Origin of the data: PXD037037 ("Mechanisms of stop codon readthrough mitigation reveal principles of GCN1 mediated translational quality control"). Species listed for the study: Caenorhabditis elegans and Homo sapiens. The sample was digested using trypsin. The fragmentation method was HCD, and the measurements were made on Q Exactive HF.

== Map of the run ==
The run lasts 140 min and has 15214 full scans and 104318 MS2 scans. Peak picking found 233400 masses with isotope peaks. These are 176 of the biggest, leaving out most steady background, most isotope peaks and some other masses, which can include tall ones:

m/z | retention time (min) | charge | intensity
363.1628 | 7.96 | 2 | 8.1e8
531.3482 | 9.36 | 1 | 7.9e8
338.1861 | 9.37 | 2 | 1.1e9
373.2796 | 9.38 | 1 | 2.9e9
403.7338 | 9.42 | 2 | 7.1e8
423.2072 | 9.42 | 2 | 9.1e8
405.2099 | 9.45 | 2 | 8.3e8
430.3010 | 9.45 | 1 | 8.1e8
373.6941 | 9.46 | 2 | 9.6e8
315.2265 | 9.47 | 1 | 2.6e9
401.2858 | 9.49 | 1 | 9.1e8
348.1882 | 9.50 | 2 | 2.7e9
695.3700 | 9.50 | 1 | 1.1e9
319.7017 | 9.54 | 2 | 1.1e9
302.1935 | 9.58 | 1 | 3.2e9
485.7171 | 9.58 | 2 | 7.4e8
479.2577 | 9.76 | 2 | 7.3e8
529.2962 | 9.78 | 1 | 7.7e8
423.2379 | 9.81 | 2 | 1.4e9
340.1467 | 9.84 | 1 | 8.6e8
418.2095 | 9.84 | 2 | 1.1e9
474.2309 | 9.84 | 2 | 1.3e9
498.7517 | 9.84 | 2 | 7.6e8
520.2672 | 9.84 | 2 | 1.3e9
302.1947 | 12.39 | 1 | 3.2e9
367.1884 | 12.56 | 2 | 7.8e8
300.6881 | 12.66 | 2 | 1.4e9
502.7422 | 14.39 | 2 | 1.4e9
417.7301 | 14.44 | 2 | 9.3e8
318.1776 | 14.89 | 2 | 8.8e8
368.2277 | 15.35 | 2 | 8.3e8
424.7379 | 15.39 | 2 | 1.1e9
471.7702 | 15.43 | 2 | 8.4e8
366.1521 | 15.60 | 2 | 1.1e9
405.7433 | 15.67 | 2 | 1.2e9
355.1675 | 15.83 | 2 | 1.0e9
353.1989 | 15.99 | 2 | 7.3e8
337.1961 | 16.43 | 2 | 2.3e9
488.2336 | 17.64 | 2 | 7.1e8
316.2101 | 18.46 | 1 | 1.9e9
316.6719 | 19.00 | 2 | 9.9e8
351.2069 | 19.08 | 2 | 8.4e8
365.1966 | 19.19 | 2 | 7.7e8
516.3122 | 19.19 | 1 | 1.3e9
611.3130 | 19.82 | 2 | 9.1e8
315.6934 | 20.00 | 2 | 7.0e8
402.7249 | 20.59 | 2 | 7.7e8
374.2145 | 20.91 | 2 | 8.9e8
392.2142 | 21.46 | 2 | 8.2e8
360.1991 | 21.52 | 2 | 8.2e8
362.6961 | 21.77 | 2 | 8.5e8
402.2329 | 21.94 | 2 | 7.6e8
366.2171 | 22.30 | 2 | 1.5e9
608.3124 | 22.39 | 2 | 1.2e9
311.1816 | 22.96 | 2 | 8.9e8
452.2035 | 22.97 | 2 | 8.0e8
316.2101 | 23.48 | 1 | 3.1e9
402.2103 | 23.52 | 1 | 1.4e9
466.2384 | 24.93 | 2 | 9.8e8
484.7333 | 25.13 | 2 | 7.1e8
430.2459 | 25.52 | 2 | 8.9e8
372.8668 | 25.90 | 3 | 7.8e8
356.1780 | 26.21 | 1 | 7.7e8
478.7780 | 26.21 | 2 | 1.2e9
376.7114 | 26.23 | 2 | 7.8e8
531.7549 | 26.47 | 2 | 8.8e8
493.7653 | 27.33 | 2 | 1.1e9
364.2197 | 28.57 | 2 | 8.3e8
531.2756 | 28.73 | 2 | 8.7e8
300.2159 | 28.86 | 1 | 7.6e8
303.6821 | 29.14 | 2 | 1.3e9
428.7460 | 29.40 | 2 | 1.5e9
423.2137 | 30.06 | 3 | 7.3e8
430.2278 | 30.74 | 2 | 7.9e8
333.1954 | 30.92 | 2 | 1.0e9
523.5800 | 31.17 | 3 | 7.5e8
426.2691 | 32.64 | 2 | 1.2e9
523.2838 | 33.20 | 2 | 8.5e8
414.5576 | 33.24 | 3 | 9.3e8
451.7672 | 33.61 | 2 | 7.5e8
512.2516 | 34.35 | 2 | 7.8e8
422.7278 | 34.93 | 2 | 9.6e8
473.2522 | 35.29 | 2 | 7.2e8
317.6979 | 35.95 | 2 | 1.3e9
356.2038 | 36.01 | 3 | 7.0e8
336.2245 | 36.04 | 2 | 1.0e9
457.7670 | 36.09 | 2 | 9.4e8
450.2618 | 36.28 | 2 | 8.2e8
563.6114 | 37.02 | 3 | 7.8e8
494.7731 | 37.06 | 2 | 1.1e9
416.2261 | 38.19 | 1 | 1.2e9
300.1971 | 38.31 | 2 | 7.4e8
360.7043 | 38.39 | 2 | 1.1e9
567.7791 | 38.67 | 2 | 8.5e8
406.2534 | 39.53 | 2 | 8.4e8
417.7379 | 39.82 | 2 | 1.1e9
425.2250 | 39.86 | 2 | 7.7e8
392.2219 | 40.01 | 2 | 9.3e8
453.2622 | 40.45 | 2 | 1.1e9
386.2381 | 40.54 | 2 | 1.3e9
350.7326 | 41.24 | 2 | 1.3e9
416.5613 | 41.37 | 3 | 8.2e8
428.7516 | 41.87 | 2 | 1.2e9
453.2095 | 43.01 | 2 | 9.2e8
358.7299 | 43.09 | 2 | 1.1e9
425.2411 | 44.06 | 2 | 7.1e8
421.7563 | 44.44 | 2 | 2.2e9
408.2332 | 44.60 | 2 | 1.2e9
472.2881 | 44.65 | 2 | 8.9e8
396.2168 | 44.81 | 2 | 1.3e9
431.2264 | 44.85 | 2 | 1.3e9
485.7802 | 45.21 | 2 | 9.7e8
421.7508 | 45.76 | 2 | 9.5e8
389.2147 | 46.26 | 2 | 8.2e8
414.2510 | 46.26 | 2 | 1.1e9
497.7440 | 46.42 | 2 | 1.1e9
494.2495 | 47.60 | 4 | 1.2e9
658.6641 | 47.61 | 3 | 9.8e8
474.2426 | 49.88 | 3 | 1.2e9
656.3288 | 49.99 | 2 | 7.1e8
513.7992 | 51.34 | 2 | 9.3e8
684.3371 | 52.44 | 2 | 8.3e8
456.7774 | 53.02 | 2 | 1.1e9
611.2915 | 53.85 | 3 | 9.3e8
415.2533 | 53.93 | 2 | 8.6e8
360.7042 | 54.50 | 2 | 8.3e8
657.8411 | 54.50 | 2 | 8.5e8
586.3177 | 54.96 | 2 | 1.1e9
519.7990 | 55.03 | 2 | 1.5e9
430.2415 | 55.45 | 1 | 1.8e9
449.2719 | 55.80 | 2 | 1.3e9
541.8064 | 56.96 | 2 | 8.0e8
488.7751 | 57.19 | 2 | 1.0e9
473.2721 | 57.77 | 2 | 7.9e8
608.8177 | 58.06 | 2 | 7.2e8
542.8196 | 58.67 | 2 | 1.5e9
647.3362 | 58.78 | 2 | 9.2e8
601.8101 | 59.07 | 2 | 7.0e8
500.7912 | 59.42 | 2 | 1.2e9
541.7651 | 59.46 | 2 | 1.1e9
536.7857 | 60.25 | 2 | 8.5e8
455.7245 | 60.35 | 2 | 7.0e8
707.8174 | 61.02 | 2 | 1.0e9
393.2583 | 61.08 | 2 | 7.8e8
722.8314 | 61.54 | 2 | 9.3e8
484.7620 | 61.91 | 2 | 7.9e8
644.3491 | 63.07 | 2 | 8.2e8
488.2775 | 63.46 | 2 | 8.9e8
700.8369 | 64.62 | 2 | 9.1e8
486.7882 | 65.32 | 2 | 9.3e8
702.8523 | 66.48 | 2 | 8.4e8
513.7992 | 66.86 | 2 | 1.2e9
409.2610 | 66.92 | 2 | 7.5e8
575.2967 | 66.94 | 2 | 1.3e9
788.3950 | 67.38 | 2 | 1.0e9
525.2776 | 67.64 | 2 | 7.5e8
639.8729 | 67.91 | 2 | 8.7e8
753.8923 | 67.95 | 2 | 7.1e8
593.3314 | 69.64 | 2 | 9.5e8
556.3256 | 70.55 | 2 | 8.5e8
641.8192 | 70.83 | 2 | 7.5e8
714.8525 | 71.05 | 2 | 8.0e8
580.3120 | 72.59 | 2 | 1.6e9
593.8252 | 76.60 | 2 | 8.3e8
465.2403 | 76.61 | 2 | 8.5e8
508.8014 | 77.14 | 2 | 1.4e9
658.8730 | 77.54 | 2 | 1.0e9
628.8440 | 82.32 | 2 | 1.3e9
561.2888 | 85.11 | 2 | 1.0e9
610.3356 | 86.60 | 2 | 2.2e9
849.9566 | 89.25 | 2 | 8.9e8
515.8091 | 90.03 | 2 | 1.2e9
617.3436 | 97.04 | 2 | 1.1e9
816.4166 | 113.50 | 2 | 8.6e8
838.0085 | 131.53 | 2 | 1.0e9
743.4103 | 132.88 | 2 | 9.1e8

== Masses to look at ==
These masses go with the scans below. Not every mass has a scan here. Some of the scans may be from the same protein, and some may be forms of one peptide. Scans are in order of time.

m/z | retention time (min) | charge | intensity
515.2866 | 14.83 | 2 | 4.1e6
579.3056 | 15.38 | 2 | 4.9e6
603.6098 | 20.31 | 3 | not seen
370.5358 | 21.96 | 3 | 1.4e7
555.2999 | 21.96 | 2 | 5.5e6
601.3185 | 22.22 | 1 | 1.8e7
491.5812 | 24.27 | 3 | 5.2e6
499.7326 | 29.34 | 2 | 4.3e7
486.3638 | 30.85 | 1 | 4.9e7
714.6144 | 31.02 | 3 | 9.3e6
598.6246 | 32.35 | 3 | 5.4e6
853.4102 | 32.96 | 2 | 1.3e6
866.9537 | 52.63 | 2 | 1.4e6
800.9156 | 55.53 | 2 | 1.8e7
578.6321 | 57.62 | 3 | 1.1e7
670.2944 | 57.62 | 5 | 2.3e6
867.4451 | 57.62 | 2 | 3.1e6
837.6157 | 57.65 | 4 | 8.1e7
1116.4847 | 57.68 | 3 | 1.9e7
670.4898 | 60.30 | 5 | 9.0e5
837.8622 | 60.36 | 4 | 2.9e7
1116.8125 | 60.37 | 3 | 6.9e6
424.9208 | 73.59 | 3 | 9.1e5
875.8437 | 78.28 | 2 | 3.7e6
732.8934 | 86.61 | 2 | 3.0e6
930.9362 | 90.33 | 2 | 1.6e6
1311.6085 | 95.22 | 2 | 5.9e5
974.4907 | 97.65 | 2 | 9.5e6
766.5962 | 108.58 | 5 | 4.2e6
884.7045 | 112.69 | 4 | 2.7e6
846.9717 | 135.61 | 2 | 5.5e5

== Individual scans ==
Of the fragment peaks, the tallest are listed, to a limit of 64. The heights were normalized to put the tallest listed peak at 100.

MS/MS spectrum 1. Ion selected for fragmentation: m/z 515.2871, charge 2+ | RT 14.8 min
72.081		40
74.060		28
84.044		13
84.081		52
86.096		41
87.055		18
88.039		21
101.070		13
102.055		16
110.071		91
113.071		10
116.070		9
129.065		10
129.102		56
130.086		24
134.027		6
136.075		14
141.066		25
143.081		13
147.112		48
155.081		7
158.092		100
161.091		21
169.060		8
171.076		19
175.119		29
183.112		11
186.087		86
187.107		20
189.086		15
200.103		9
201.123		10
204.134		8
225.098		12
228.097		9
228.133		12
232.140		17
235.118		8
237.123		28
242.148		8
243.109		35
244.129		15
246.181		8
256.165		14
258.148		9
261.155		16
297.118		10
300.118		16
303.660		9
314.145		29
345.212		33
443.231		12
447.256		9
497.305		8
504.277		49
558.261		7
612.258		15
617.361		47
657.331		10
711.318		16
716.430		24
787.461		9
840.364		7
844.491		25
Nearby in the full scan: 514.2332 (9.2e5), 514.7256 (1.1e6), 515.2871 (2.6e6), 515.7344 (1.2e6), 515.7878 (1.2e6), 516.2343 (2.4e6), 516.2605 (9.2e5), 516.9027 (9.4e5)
Top hit: NAGAVIGK[Carboxymethyl]GGK (fair)
Ion assignments:
- 147.112: y1
- 204.134: y2
- 261.155: y3
- 447.256: y4
- 504.277: y5
- 617.361: y6
- 716.430: y7
- 787.461: y8
- 844.491: y9
- 186.087: b2
- 243.109: b3
- 314.145: b4
- 129.102: y1-18
- 130.086: y1-17
- 187.107: y2-17
- 244.129: y3-17
- 169.060: b2-17
- 225.098: b3-18
- 297.118: b4-17
- 87.055: a1
- 158.092: a2
- 101.070: AG-28 internal
- 129.065: AG internal
- 200.103: AGA internal
- 228.133: GAV internal
- 72.081: V immonium
- 84.081: K-17 immonium
- 86.096: L/I immonium

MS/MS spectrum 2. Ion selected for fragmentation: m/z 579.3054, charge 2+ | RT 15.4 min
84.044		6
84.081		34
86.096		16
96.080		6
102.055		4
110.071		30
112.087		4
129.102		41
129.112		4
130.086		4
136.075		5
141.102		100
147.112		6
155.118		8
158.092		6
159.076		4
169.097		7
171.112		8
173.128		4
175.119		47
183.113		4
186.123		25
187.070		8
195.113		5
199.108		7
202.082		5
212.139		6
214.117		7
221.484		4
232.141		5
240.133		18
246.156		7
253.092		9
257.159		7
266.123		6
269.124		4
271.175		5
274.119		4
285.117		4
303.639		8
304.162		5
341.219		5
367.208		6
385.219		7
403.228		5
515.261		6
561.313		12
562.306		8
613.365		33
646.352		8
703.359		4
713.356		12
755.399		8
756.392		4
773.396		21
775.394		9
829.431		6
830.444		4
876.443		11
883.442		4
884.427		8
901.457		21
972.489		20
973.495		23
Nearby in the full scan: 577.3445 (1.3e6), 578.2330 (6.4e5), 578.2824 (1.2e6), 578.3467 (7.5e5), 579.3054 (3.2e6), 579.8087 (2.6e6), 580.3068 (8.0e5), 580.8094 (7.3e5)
Top hit: QKQRPSEER (good)
Ion assignments:
- 175.119: y1
- 304.162: y2
- 773.396: y6
- 901.457: y7
- 257.159: b2
- 385.219: b3
- 158.092: y1-17
- 883.442: y7-18
- 884.427: y7-17
- 240.133: b2-17
- 367.208: b3-18
- 84.044: E-18 immonium
- 84.081: K-17 immonium
- 102.055: E immonium
- 112.087: R-17 immonium
- 129.112: R immonium

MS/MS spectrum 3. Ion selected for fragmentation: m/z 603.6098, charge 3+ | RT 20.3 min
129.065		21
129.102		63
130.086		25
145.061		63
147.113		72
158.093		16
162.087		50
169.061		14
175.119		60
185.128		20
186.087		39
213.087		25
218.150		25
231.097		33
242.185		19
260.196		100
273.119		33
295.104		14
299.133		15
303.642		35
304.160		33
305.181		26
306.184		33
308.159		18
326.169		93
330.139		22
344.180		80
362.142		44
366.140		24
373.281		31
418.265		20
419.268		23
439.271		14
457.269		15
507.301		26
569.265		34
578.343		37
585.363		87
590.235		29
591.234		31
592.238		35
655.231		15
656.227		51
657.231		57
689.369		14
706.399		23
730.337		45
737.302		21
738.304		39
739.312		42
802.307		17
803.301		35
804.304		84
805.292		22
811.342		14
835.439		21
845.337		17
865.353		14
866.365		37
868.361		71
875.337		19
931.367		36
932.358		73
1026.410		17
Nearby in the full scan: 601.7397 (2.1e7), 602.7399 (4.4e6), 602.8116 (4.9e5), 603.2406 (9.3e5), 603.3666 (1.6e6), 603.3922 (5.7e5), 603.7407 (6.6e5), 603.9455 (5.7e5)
Top hit: RPAEDM[Oxidation]EEEQAFK[Carbamidomethyl]R (tentative)
Ion assignments:
- 175.119: y1
- 507.301: y3
- 578.343: y4
- 706.399: y5
- 835.439: y6
- 569.265: b5
- 845.337: b7
- 158.093: y1-17
- 689.369: y5-17

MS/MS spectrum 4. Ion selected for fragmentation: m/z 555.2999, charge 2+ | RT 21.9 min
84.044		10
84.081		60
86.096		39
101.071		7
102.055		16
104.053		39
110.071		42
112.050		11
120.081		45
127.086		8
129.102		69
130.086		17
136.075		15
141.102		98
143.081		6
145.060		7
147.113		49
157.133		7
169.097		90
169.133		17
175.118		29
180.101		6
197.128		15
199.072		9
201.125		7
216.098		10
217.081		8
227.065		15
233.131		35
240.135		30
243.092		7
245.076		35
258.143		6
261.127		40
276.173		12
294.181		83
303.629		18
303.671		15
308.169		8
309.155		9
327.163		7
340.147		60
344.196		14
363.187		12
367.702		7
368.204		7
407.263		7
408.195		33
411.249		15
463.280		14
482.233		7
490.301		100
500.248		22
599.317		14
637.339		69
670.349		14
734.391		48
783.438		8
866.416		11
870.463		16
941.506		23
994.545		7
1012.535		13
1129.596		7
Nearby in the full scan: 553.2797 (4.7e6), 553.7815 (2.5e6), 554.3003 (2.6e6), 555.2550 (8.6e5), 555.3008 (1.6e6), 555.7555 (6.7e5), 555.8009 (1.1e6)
Top hit: PAASLAVHTDK (firm)
Ion assignments:
- 147.113: y1
- 363.187: y3
- 500.248: y4
- 599.317: y5
- 670.349: y6
- 783.438: y7
- 870.463: y8
- 941.506: y9
- 1012.535: y10
- 169.097: b2
- 240.135: b3
- 327.163: b4
- 129.102: y1-18
- 130.086: y1-17
- 482.233: y4-18
- 994.545: y10-18
- 309.155: b4-18
- 141.102: a2
- 84.081: K-17 immonium
- 86.096: L/I immonium
- 110.071: H immonium

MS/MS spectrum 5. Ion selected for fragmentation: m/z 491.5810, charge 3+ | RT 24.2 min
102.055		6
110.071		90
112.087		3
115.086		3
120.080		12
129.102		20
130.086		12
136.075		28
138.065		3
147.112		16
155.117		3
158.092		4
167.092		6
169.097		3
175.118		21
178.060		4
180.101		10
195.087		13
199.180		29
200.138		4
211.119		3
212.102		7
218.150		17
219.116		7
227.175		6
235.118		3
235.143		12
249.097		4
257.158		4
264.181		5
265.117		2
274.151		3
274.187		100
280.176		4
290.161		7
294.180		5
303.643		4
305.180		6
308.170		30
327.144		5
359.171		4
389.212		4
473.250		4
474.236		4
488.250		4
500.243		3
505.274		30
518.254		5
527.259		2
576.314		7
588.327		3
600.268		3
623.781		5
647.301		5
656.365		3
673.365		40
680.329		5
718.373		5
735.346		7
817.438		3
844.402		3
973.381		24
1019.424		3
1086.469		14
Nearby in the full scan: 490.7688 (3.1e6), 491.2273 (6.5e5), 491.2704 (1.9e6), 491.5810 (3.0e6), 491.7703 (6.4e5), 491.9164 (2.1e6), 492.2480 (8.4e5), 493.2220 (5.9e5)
Top hit: ILARENEEEDVR (firm)
Ion assignments:
- 175.118: y1
- 274.187: y2
- 389.212: y3
- 518.254: y4
- 647.301: y5
- 1019.424: y8
- 623.781: y10^2
- 680.329: y11^2
- 227.175: b2
- 158.092: y1-17
- 257.158: y2-17
- 500.243: y4-18
- 199.180: a2
- 102.055: E immonium
- 112.087: R-17 immonium

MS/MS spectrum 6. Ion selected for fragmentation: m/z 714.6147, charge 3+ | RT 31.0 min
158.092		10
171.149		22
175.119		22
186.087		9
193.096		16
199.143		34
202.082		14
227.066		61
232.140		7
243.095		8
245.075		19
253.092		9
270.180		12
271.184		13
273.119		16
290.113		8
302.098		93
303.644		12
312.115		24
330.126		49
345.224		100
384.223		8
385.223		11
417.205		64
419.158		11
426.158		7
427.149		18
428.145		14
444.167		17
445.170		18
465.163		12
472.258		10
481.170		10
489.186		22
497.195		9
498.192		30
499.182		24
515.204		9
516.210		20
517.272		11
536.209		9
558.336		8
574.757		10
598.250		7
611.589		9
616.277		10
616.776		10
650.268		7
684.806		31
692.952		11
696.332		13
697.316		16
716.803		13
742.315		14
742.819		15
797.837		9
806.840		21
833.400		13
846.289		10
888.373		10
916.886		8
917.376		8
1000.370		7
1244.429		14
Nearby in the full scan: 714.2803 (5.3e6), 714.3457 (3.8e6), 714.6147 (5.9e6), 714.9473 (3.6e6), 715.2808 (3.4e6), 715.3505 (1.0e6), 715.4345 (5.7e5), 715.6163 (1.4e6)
Top hit: EDIVEDEGGSGM[Oxidation]GDEENTSR (speculative)
Ion assignments:
- 175.119: y1
- 303.644: y5^2
- 245.075: b2
- 158.092: y1-17
- 227.066: b2-18

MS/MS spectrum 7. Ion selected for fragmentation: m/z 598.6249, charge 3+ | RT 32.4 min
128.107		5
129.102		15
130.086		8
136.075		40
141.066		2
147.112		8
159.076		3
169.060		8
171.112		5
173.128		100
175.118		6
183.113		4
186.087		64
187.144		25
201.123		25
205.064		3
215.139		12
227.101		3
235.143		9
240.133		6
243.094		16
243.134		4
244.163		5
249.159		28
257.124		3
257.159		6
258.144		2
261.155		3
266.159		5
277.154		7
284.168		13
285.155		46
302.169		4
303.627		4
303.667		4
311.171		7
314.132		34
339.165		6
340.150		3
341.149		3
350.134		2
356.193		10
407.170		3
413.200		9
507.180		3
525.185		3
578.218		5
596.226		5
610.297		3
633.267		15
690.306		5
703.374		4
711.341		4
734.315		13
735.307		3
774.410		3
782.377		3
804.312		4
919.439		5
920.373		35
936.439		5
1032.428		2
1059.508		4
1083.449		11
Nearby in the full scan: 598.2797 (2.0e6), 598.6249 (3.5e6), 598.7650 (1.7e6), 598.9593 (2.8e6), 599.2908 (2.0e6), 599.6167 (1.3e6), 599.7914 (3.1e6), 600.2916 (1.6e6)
Top hit: TVTLGQAGM[Oxidation]HATYYHK (firm)
Ion assignments:
- 147.112: y1
- 284.168: y2
- 610.297: y4
- 711.341: y5
- 782.377: y6
- 919.439: y7
- 690.306: y12^2
- 201.123: b2
- 302.169: b3
- 129.102: y1-18
- 130.086: y1-17
- 266.159: y2-18
- 183.113: b2-18
- 173.128: a2
- 257.124: GQA internal
- 136.075: Y immonium

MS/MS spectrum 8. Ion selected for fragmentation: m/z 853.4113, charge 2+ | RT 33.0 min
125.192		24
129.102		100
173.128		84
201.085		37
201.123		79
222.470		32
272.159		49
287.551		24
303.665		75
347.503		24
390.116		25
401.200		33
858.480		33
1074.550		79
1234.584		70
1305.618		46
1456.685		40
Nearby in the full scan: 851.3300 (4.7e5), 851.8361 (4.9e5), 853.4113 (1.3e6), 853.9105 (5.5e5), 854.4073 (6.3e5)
Top hit: SLAEAC[Carbamidomethyl]SEGDVNAVRK (good)
Ion assignments:
- 858.480: y8
- 1074.550: y10
- 1234.584: y11
- 1305.618: y12
- 201.123: b2
- 272.159: b3
- 401.200: b4
- 129.102: y1-18
- 173.128: a2
- 201.085: AE internal

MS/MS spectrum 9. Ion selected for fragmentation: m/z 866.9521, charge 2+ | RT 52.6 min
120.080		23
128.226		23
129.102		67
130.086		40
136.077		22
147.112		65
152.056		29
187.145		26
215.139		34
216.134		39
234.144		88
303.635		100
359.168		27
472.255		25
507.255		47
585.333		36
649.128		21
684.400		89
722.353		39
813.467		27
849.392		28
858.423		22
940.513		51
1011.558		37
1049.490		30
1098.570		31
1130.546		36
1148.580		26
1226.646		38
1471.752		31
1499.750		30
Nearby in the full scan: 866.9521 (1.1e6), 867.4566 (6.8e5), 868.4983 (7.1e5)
Top hit: SRDLLVQQASQC[Carbamidomethyl]LSK (firm)
Ion assignments:
- 147.112: y1
- 234.144: y2
- 507.255: y4
- 722.353: y6
- 1049.490: y9
- 1148.580: y10
- 359.168: b3
- 472.255: b4
- 585.333: b5
- 684.400: b6
- 940.513: b8
- 1011.558: b9
- 1098.570: b10
- 1226.646: b11
- 1499.750: b13
- 129.102: y1-18
- 130.086: y1-17
- 216.134: y2-18
- 1130.546: y10-18
- 1471.752: y13-18

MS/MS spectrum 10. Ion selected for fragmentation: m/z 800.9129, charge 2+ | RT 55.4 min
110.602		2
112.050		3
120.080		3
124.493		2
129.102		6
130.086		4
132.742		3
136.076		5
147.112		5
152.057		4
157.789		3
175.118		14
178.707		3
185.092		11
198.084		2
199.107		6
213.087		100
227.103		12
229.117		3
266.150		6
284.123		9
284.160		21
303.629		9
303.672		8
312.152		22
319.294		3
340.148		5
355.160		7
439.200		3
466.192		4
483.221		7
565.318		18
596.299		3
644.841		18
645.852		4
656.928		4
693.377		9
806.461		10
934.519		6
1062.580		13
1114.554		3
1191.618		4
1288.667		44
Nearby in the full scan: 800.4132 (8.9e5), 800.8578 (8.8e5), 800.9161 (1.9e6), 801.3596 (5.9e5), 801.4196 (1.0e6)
Top hit: unknown

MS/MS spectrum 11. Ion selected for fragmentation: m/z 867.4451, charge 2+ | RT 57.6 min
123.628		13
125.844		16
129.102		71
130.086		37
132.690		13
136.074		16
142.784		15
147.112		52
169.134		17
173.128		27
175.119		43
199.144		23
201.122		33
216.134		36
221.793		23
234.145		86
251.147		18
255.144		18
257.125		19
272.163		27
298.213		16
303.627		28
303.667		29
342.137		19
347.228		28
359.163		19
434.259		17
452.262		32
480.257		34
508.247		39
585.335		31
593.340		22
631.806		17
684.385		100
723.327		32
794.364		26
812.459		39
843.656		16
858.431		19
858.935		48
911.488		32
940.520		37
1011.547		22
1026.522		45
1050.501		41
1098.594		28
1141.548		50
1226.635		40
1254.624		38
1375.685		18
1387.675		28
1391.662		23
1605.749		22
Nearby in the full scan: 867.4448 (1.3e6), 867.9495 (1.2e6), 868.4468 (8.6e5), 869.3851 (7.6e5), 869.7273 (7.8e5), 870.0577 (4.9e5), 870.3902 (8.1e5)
Against scan 9, this peptide measures about 0.99 Da heavier. The peaks in common include that scan's b3, b5, b8, b9, b10, y1 and y2. Shifted by that mass: scan 9's y6 to 723.327.
Top hit: SRDLLVQQASQ[Deamidated]C[Carbamidomethyl]LSK (good)
Ion assignments:
- 147.112: y1
- 234.145: y2
- 347.228: y3
- 723.327: y6
- 794.364: y7
- 1050.501: y9
- 359.163: b3
- 585.335: b5
- 812.459: b7
- 940.520: b8
- 1011.547: b9
- 1098.594: b10
- 1387.675: b12
- 129.102: y1-18
- 130.086: y1-17
- 216.134: y2-18
- 342.137: b3-17
- 858.431: precursor-18^2
- 858.935: precursor-17^2

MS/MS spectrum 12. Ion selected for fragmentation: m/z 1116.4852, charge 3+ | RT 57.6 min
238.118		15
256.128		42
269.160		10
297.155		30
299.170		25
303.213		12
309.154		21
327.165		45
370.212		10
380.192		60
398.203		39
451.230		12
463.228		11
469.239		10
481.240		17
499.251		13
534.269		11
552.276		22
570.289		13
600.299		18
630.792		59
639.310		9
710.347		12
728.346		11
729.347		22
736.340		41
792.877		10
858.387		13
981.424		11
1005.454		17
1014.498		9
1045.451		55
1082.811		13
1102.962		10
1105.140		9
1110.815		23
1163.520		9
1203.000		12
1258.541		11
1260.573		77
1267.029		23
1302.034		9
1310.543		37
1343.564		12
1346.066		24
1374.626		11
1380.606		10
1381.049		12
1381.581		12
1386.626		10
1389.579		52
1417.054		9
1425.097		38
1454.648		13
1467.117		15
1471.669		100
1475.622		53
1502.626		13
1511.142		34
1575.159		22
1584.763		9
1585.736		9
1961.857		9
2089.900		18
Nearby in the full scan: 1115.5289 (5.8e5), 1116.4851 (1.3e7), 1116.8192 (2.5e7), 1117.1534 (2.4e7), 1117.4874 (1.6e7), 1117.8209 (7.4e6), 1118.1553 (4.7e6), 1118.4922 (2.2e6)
Top hit: TPGAATASASGAAEDGAC[Carbamidomethyl]GC[Carbamidomethyl]LPNPGTFEEC[Carbamidomethyl]HRK (firm)
Ion assignments:
- 303.213: y2
- 600.299: y4
- 729.347: y5
- 858.387: y6
- 1005.454: y7
- 1163.520: y9
- 1260.573: y10
- 630.792: y10^2
- 1374.626: y11
- 1471.669: y12
- 736.340: y12^2
- 1584.763: y13
- 792.877: y13^2
- 1961.857: y16
- 981.424: y16^2
- 2089.900: y18
- 1045.451: y18^2
- 1102.962: y19^2
- 1203.000: y21^2
- 1267.029: y23^2
- 1310.543: y24^2
- 1346.066: y25^2
- 1389.579: y26^2
- 1425.097: y27^2
- 1475.622: y28^2
- 1511.142: y29^2
- 1575.159: y31^2
- 256.128: b3
- 327.165: b4
- 398.203: b5
- 499.251: b6
- 570.289: b7
- 728.346: b9
- 1258.541: b15
- 1386.626: b17
- 1454.648: y12-17
- 1302.034: y24-17^2
- 1381.049: y26-17^2
- 1467.117: y28-17^2
- 1502.626: y29-17^2
- 238.118: b3-18
- 309.154: b4-18
- 380.192: b5-18
- 481.240: b6-18
- 552.276: b7-18
- 639.310: b8-18
- 710.347: b9-18
- 299.170: a4
- 1110.815: precursor-17^3
- 297.155: PGAA internal
- 469.239: PGAATA internal

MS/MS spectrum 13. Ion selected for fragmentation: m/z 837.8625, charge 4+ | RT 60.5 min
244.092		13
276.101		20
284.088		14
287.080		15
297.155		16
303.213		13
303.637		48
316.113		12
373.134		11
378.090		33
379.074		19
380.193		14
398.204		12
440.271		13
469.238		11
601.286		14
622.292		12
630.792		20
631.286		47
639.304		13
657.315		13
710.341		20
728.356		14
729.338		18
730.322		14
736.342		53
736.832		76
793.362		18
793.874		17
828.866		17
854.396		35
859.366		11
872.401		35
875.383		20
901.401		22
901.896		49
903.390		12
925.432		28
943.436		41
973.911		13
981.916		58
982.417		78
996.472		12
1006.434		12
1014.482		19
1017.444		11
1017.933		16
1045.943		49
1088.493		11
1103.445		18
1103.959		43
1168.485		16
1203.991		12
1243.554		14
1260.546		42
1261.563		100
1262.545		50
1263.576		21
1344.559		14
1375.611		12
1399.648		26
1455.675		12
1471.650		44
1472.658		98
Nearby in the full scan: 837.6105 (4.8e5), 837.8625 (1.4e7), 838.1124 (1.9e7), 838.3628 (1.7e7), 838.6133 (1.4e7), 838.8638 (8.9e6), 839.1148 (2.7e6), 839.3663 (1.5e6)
Relative to scan 12, the neutral mass is about 0.99 Da heavier. The peaks in common include that scan's b5 and b9. Shifted by that mass: that scan's y4 to 601.286, y5 to 730.322, y6 to 859.366, y7 to 1006.434, y10 to 1261.563.
Top hit: TPGAATASASGAAEDGAC[Carbamidomethyl]GC[Carbamidomethyl]LPNPGTFEEC[Carbamidomethyl]HR[Deamidated]K (good)
Ion assignments:
- 601.286: y4
- 730.322: y5
- 859.366: y6
- 1006.434: y7
- 1261.563: y10
- 631.286: y10^2
- 1375.611: y11
- 1472.658: y12
- 736.832: y12^2
- 793.362: y13^2
- 901.896: y15^2
- 981.916: y16^2
- 1017.444: y17^2
- 1045.943: y18^2
- 1103.445: y19^2
- 398.204: b5
- 657.315: b8
- 728.356: b9
- 872.401: b11
- 943.436: b12
- 1014.482: b13
- 1243.554: y10-18
- 622.292: y10-18^2
- 380.193: b5-18
- 639.304: b8-18
- 710.341: b9-18
- 854.396: b11-18
- 925.432: b12-18
- 996.472: b13-18
- 244.092: DGA internal
- 297.155: PGAA internal
- 316.113: AED internal
- 373.134: AEDG internal
- 378.090: C[Carbamidomethyl]GC[Carbamidomethyl] internal
- 469.238: PGAATA internal
- 982.417: y16^2 13C

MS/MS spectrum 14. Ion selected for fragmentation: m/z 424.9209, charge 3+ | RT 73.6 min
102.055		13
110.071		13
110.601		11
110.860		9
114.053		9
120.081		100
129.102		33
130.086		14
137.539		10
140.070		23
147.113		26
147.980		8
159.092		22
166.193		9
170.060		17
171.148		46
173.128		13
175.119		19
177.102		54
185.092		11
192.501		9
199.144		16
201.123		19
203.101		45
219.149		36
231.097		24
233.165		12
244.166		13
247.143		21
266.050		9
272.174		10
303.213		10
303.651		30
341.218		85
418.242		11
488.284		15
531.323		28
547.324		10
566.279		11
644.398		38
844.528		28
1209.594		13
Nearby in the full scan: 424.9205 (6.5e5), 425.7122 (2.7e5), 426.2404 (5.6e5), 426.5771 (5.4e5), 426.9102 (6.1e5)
Top hit: TEVVSLLLDRK (firm)
Ion assignments:
- 147.113: y1
- 303.213: y2
- 418.242: y3
- 531.323: y4
- 644.398: y5
- 844.528: y7
- 231.097: b2
- 129.102: y1-18
- 130.086: y1-17
- 203.101: a2
- 102.055: E immonium

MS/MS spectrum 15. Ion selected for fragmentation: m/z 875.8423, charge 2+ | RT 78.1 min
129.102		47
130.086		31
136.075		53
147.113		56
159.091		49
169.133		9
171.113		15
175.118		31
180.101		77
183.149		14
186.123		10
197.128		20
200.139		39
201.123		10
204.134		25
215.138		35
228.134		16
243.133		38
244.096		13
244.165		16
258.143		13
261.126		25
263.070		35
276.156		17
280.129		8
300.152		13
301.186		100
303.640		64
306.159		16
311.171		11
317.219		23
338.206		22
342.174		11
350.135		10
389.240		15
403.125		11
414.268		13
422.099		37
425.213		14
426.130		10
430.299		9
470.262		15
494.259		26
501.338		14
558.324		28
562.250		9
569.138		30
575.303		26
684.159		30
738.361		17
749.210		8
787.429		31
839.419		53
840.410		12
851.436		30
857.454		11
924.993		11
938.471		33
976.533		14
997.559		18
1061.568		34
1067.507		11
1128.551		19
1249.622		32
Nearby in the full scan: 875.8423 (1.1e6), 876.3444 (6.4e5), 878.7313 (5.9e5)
Top hit: C[Pyro-carbamidomethyl]DYM[Oxidation]DEVTYGELEK (fair)
Ion assignments:
- 147.113: y1
- 276.156: y2
- 389.240: y3
- 575.303: y5
- 738.361: y6
- 839.419: y7
- 938.471: y8
- 1067.507: y9
- 422.099: b3
- 569.138: b4
- 684.159: b5
- 129.102: y1-18
- 130.086: y1-17
- 258.143: y2-18
- 749.210: b6-64
- 350.135: YGE internal
- 426.130: DYM[Oxidation] internal
- 136.075: Y immonium

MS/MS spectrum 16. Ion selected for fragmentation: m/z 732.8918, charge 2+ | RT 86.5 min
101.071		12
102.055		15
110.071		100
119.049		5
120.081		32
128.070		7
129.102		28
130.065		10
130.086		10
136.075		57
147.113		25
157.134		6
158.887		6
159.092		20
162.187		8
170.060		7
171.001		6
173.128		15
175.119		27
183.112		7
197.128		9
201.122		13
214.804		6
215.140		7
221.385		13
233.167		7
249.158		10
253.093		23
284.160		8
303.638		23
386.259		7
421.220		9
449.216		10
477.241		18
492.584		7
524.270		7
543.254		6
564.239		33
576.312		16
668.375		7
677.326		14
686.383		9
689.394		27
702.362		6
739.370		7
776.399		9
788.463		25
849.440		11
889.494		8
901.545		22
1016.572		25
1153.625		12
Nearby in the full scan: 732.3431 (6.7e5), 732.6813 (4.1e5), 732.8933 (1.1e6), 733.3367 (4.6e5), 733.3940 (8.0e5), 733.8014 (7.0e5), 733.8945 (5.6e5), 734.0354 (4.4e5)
Top hit: SQ[Ammonia-loss]IHDIVLVGGSTR (fair)
Ion assignments:
- 175.119: y1
- 477.241: y5
- 576.312: y6
- 689.394: y7
- 788.463: y8
- 901.545: y9
- 1016.572: y10
- 1153.625: y11
- 449.216: b4
- 564.239: b5
- 677.326: b6
- 776.399: b7
- 284.160: a3
- 421.220: a4
- 253.093: HD internal
- 110.071: H immonium

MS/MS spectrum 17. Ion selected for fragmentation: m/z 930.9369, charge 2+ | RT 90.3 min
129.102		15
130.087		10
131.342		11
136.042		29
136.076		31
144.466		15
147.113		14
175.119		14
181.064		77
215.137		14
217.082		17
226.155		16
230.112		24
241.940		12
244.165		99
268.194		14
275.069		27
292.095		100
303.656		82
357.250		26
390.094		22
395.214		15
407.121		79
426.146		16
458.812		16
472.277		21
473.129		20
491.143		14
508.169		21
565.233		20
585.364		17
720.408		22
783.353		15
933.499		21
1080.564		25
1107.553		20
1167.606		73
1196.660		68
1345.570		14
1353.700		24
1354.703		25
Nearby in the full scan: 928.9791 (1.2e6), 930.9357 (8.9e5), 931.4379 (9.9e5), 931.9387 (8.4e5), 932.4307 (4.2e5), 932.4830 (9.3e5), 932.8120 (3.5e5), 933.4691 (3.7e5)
Top hit: M[Dioxidation]QDTSVSFGYQLDLPK (good)
Ion assignments:
- 147.113: y1
- 244.165: y2
- 357.250: y3
- 472.277: y4
- 585.364: y5
- 933.499: y8
- 1080.564: y9
- 1167.606: y10
- 1353.700: y12
- 292.095: b2
- 407.121: b3
- 508.169: b4
- 129.102: y1-18
- 130.087: y1-17
- 226.155: y2-18
- 275.069: b2-17
- 390.094: b3-17
- 491.143: b4-17
- 136.042: a1
- 217.082: DT internal
- 136.076: Y immonium
- 1354.703: y12 13C

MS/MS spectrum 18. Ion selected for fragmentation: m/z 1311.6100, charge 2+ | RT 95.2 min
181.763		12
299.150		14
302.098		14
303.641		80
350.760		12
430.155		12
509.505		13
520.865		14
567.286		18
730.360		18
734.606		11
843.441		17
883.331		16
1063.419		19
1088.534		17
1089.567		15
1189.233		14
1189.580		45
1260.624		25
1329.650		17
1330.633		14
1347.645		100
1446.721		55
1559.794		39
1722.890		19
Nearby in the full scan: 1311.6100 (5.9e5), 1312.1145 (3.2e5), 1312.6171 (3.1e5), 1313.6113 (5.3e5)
Top hit: DGEQLENNYLVSATGSTLYTQYR (firm)
Ion assignments:
- 567.286: y4
- 730.360: y5
- 843.441: y6
- 1088.534: y9
- 1189.580: y10
- 1260.624: y11
- 1347.645: y12
- 1446.721: y13
- 1559.794: y14
- 1722.890: y15
- 302.098: b3
- 430.155: b4
- 1063.419: b9
- 1329.650: y12-18
- 1330.633: y12-17
- 883.331: b8-17

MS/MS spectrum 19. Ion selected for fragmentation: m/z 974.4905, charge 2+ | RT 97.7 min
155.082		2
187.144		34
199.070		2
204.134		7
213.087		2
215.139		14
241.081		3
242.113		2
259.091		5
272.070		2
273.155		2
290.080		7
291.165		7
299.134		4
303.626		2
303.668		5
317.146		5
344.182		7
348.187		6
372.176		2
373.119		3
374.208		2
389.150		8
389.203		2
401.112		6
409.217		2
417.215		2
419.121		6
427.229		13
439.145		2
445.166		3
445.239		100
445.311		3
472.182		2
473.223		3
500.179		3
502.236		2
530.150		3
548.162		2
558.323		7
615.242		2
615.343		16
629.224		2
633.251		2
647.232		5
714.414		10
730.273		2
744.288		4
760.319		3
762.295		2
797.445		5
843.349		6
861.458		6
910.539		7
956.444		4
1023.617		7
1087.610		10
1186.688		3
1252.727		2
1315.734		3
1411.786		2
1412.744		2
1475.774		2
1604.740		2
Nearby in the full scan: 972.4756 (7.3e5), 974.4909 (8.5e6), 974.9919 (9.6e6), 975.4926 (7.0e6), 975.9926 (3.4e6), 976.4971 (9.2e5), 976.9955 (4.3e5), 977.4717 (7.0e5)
Top hit: TIEEC[Carbamidomethyl]EVILM[Oxidation]VGLPGSGK (firm)
Ion assignments:
- 204.134: y2
- 291.165: y3
- 348.187: y4
- 445.239: y5
- 558.323: y6
- 615.343: y7
- 714.414: y8
- 861.458: y9
- 1087.610: y11
- 1186.688: y12
- 1315.734: y13
- 1475.774: y14
- 215.139: b2
- 344.182: b3
- 473.223: b4
- 633.251: b5
- 762.295: b6
- 273.155: y3-18
- 427.229: y5-18
- 797.445: y9-64
- 910.539: y10-64
- 1023.617: y11-64
- 615.242: b5-18
- 744.288: b6-18
- 843.349: b7-18
- 956.444: b8-18
- 187.144: a2
- 155.082: PG internal
- 241.081: EE-18 internal
- 242.113: PGS internal
- 259.091: EE internal
- 272.070: EC[Carbamidomethyl]-18 internal
- 290.080: EC[Carbamidomethyl] internal
- 299.134: PGSG internal
- 372.176: IEE internal
- 374.208: ILM[Oxidation] internal
- 389.150: C[Carbamidomethyl]EV internal
- 401.112: EEC[Carbamidomethyl]-18 internal
- 417.215: LM[Oxidation]VG internal
- 419.121: EEC[Carbamidomethyl] internal
- 502.236: C[Carbamidomethyl]EVI internal
- 548.162: EEC[Carbamidomethyl]E internal

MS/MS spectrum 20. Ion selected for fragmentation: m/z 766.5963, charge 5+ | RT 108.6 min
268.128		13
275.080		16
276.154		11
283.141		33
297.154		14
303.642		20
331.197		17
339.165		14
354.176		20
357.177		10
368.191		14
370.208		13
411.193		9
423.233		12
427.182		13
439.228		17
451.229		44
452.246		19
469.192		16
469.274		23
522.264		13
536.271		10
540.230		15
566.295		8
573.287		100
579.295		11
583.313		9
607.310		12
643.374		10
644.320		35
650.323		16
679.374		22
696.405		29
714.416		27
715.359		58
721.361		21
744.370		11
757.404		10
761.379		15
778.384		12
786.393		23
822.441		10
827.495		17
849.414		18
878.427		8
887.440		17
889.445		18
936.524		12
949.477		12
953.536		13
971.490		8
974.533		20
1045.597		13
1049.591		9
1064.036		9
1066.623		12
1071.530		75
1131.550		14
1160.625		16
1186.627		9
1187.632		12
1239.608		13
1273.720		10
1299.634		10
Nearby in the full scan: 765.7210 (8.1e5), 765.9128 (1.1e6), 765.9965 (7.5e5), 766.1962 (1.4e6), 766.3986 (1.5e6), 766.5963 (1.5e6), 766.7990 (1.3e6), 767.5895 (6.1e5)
Top hit: QGGLVQLPGRNNETVNFAIVFAAMGVNMETARFFK with an M+2 precursor (tentative)
Ion assignments:
- 1299.634: y11
- 650.323: y11^2
- 583.313: b6
- 696.405: b7
- 778.384: y14-17^2
- 339.165: b4-17
- 566.295: b6-17
- 679.374: b7-17

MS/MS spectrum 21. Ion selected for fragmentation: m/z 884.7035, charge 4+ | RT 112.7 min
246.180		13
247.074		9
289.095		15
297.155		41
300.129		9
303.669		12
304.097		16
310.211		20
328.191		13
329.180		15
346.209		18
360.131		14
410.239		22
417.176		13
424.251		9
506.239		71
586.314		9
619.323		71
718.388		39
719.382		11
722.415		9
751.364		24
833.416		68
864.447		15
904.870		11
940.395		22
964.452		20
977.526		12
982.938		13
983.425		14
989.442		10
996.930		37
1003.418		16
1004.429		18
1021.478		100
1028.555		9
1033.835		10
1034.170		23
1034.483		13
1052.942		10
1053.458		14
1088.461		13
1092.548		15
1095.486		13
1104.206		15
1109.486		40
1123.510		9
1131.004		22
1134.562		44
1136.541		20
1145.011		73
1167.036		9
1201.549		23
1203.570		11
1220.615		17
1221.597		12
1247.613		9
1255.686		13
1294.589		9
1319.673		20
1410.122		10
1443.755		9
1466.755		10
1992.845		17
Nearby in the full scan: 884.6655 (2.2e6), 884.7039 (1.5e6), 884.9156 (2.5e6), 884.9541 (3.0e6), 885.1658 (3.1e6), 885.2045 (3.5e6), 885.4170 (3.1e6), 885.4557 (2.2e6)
Top hit: IIPIVNGQIHSVC[Carbamidomethyl]SETPSHFVQDLLTM[Oxidation]EQVK (good)
Ion assignments:
- 246.180: y2
- 751.364: y6
- 864.447: y7
- 977.526: y8
- 1092.548: y9
- 1220.615: y10
- 1319.673: y11
- 1466.755: y12
- 1294.589: y22^2
- 1033.835: y27^3
- 1443.755: b26^2
- 586.314: y5-64
- 1028.555: y9-64
- 1203.570: y10-17
- 1255.686: y11-64
- 1034.170: y27^3 13C

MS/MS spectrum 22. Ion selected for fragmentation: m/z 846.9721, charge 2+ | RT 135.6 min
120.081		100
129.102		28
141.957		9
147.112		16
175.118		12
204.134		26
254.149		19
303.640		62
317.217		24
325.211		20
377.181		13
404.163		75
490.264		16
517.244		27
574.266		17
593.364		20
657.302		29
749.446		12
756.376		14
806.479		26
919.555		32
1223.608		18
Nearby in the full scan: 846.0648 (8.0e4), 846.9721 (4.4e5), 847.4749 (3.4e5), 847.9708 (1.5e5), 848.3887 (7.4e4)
Top hit: C[Pyro-carbamidomethyl]IFLGTVLGGVYILGK (fair)
Ion assignments:
- 147.112: y1
- 204.134: y2
- 317.217: y3
- 593.364: y5
- 749.446: y7
- 806.479: y8
- 919.555: y9
- 404.163: b3
- 517.244: b4
- 574.266: b5
- 129.102: y1-18
- 657.302: b6-18
- 756.376: b7-18
- 377.181: GGVY internal
- 120.081: F immonium

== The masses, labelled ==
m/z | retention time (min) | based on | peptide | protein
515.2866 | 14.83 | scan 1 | NAGAVIGK[Carboxymethyl]GGK (uncertain) | HNRNPK, if the peptide is right
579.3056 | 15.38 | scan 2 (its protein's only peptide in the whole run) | QKQRPSEER | KAT6A (or a close relative) (rests on one peptide)
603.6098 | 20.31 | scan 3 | RPAEDM[Oxidation]EEEQAFK[Carbamidomethyl]R (only a guess) | HNRNPK, if the peptide is right
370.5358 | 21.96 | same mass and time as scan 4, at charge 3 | PAASLAVHTDK | PWP1
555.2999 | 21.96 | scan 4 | PAASLAVHTDK | PWP1
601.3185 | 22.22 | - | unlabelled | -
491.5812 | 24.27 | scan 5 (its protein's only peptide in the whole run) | ILARENEEEDVR | PCM1 (rests on one peptide)
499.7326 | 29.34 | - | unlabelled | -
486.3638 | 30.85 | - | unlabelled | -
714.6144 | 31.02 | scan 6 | EDIVEDEGGSGM[Oxidation]GDEENTSR (only a guess) | -
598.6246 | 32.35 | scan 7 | TVTLGQAGM[Oxidation]HATYYHK | TOMM40
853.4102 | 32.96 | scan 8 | SLAEAC[Carbamidomethyl]SEGDVNAVRK | ANKRD17
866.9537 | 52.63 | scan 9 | SRDLLVQQASQC[Carbamidomethyl]LSK | HNRNPUL2
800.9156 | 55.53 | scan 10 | unlabelled | -
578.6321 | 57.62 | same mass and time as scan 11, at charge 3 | SRDLLVQQASQ[Deamidated]C[Carbamidomethyl]LSK | HNRNPUL2
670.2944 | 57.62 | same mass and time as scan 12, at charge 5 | TPGAATASASGAAEDGAC[Carbamidomethyl]GC[Carbamidomethyl]LPNPGTFEEC[Carbamidomethyl]HRK | TOMM40
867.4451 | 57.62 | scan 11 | SRDLLVQQASQ[Deamidated]C[Carbamidomethyl]LSK | HNRNPUL2
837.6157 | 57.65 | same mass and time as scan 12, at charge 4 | TPGAATASASGAAEDGAC[Carbamidomethyl]GC[Carbamidomethyl]LPNPGTFEEC[Carbamidomethyl]HRK | TOMM40
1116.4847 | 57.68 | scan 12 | TPGAATASASGAAEDGAC[Carbamidomethyl]GC[Carbamidomethyl]LPNPGTFEEC[Carbamidomethyl]HRK | TOMM40
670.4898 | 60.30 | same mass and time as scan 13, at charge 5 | TPGAATASASGAAEDGAC[Carbamidomethyl]GC[Carbamidomethyl]LPNPGTFEEC[Carbamidomethyl]HR[Deamidated]K | TOMM40
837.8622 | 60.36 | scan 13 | TPGAATASASGAAEDGAC[Carbamidomethyl]GC[Carbamidomethyl]LPNPGTFEEC[Carbamidomethyl]HR[Deamidated]K | TOMM40
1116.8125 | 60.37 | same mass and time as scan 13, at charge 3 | TPGAATASASGAAEDGAC[Carbamidomethyl]GC[Carbamidomethyl]LPNPGTFEEC[Carbamidomethyl]HR[Deamidated]K | TOMM40
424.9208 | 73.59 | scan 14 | TEVVSLLLDRK | ANKRD17
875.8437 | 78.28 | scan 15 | C[Pyro-carbamidomethyl]DYM[Oxidation]DEVTYGELEK (uncertain) | HNRNPUL2, if the peptide is right
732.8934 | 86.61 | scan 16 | SQ[Ammonia-loss]IHDIVLVGGSTR (uncertain) | HSPA8, if the peptide is right
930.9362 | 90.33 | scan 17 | M[Dioxidation]QDTSVSFGYQLDLPK | TOMM40
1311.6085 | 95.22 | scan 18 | DGEQLENNYLVSATGSTLYTQYR | EMB
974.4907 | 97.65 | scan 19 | TIEEC[Carbamidomethyl]EVILM[Oxidation]VGLPGSGK | HNRNPUL2
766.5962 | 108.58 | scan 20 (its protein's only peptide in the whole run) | QGGLVQLPGRNNETVNFAIVFAAMGVNMETARFFK with an M+2 precursor (uncertain) | spe-5, if the peptide is right (rests on one peptide)
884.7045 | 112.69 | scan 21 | IIPIVNGQIHSVC[Carbamidomethyl]SETPSHFVQDLLTM[Oxidation]EQVK | PEX3
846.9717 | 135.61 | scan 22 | C[Pyro-carbamidomethyl]IFLGTVLGGVYILGK (uncertain) | PEX3, if the peptide is right

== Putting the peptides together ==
- Scans 7, 12, 13 and 17: 3 peptides of Mitochondrial import receptor subunit TOM40 homolog (TOMM40, O96008, Homo sapiens). These scans cover residues 57-89, 262-277 and 294-309 of its 361 residues.
- Scans 8 and 14: 2 peptides of Ankyrin repeat domain-containing protein 17 (ANKRD17, O75179, Homo sapiens). These scans cover residues 237-252 and 1265-1275 of its 2603 residues.
- Scans 9, 11 and 19: 2 peptides of Heterogeneous nuclear ribonucleoprotein U-like protein 2 (HNRNPUL2, Q1KMD3, Homo sapiens). These scans cover residues 448-465 and 507-521 of its 747 residues. Scan 15 may belong here too.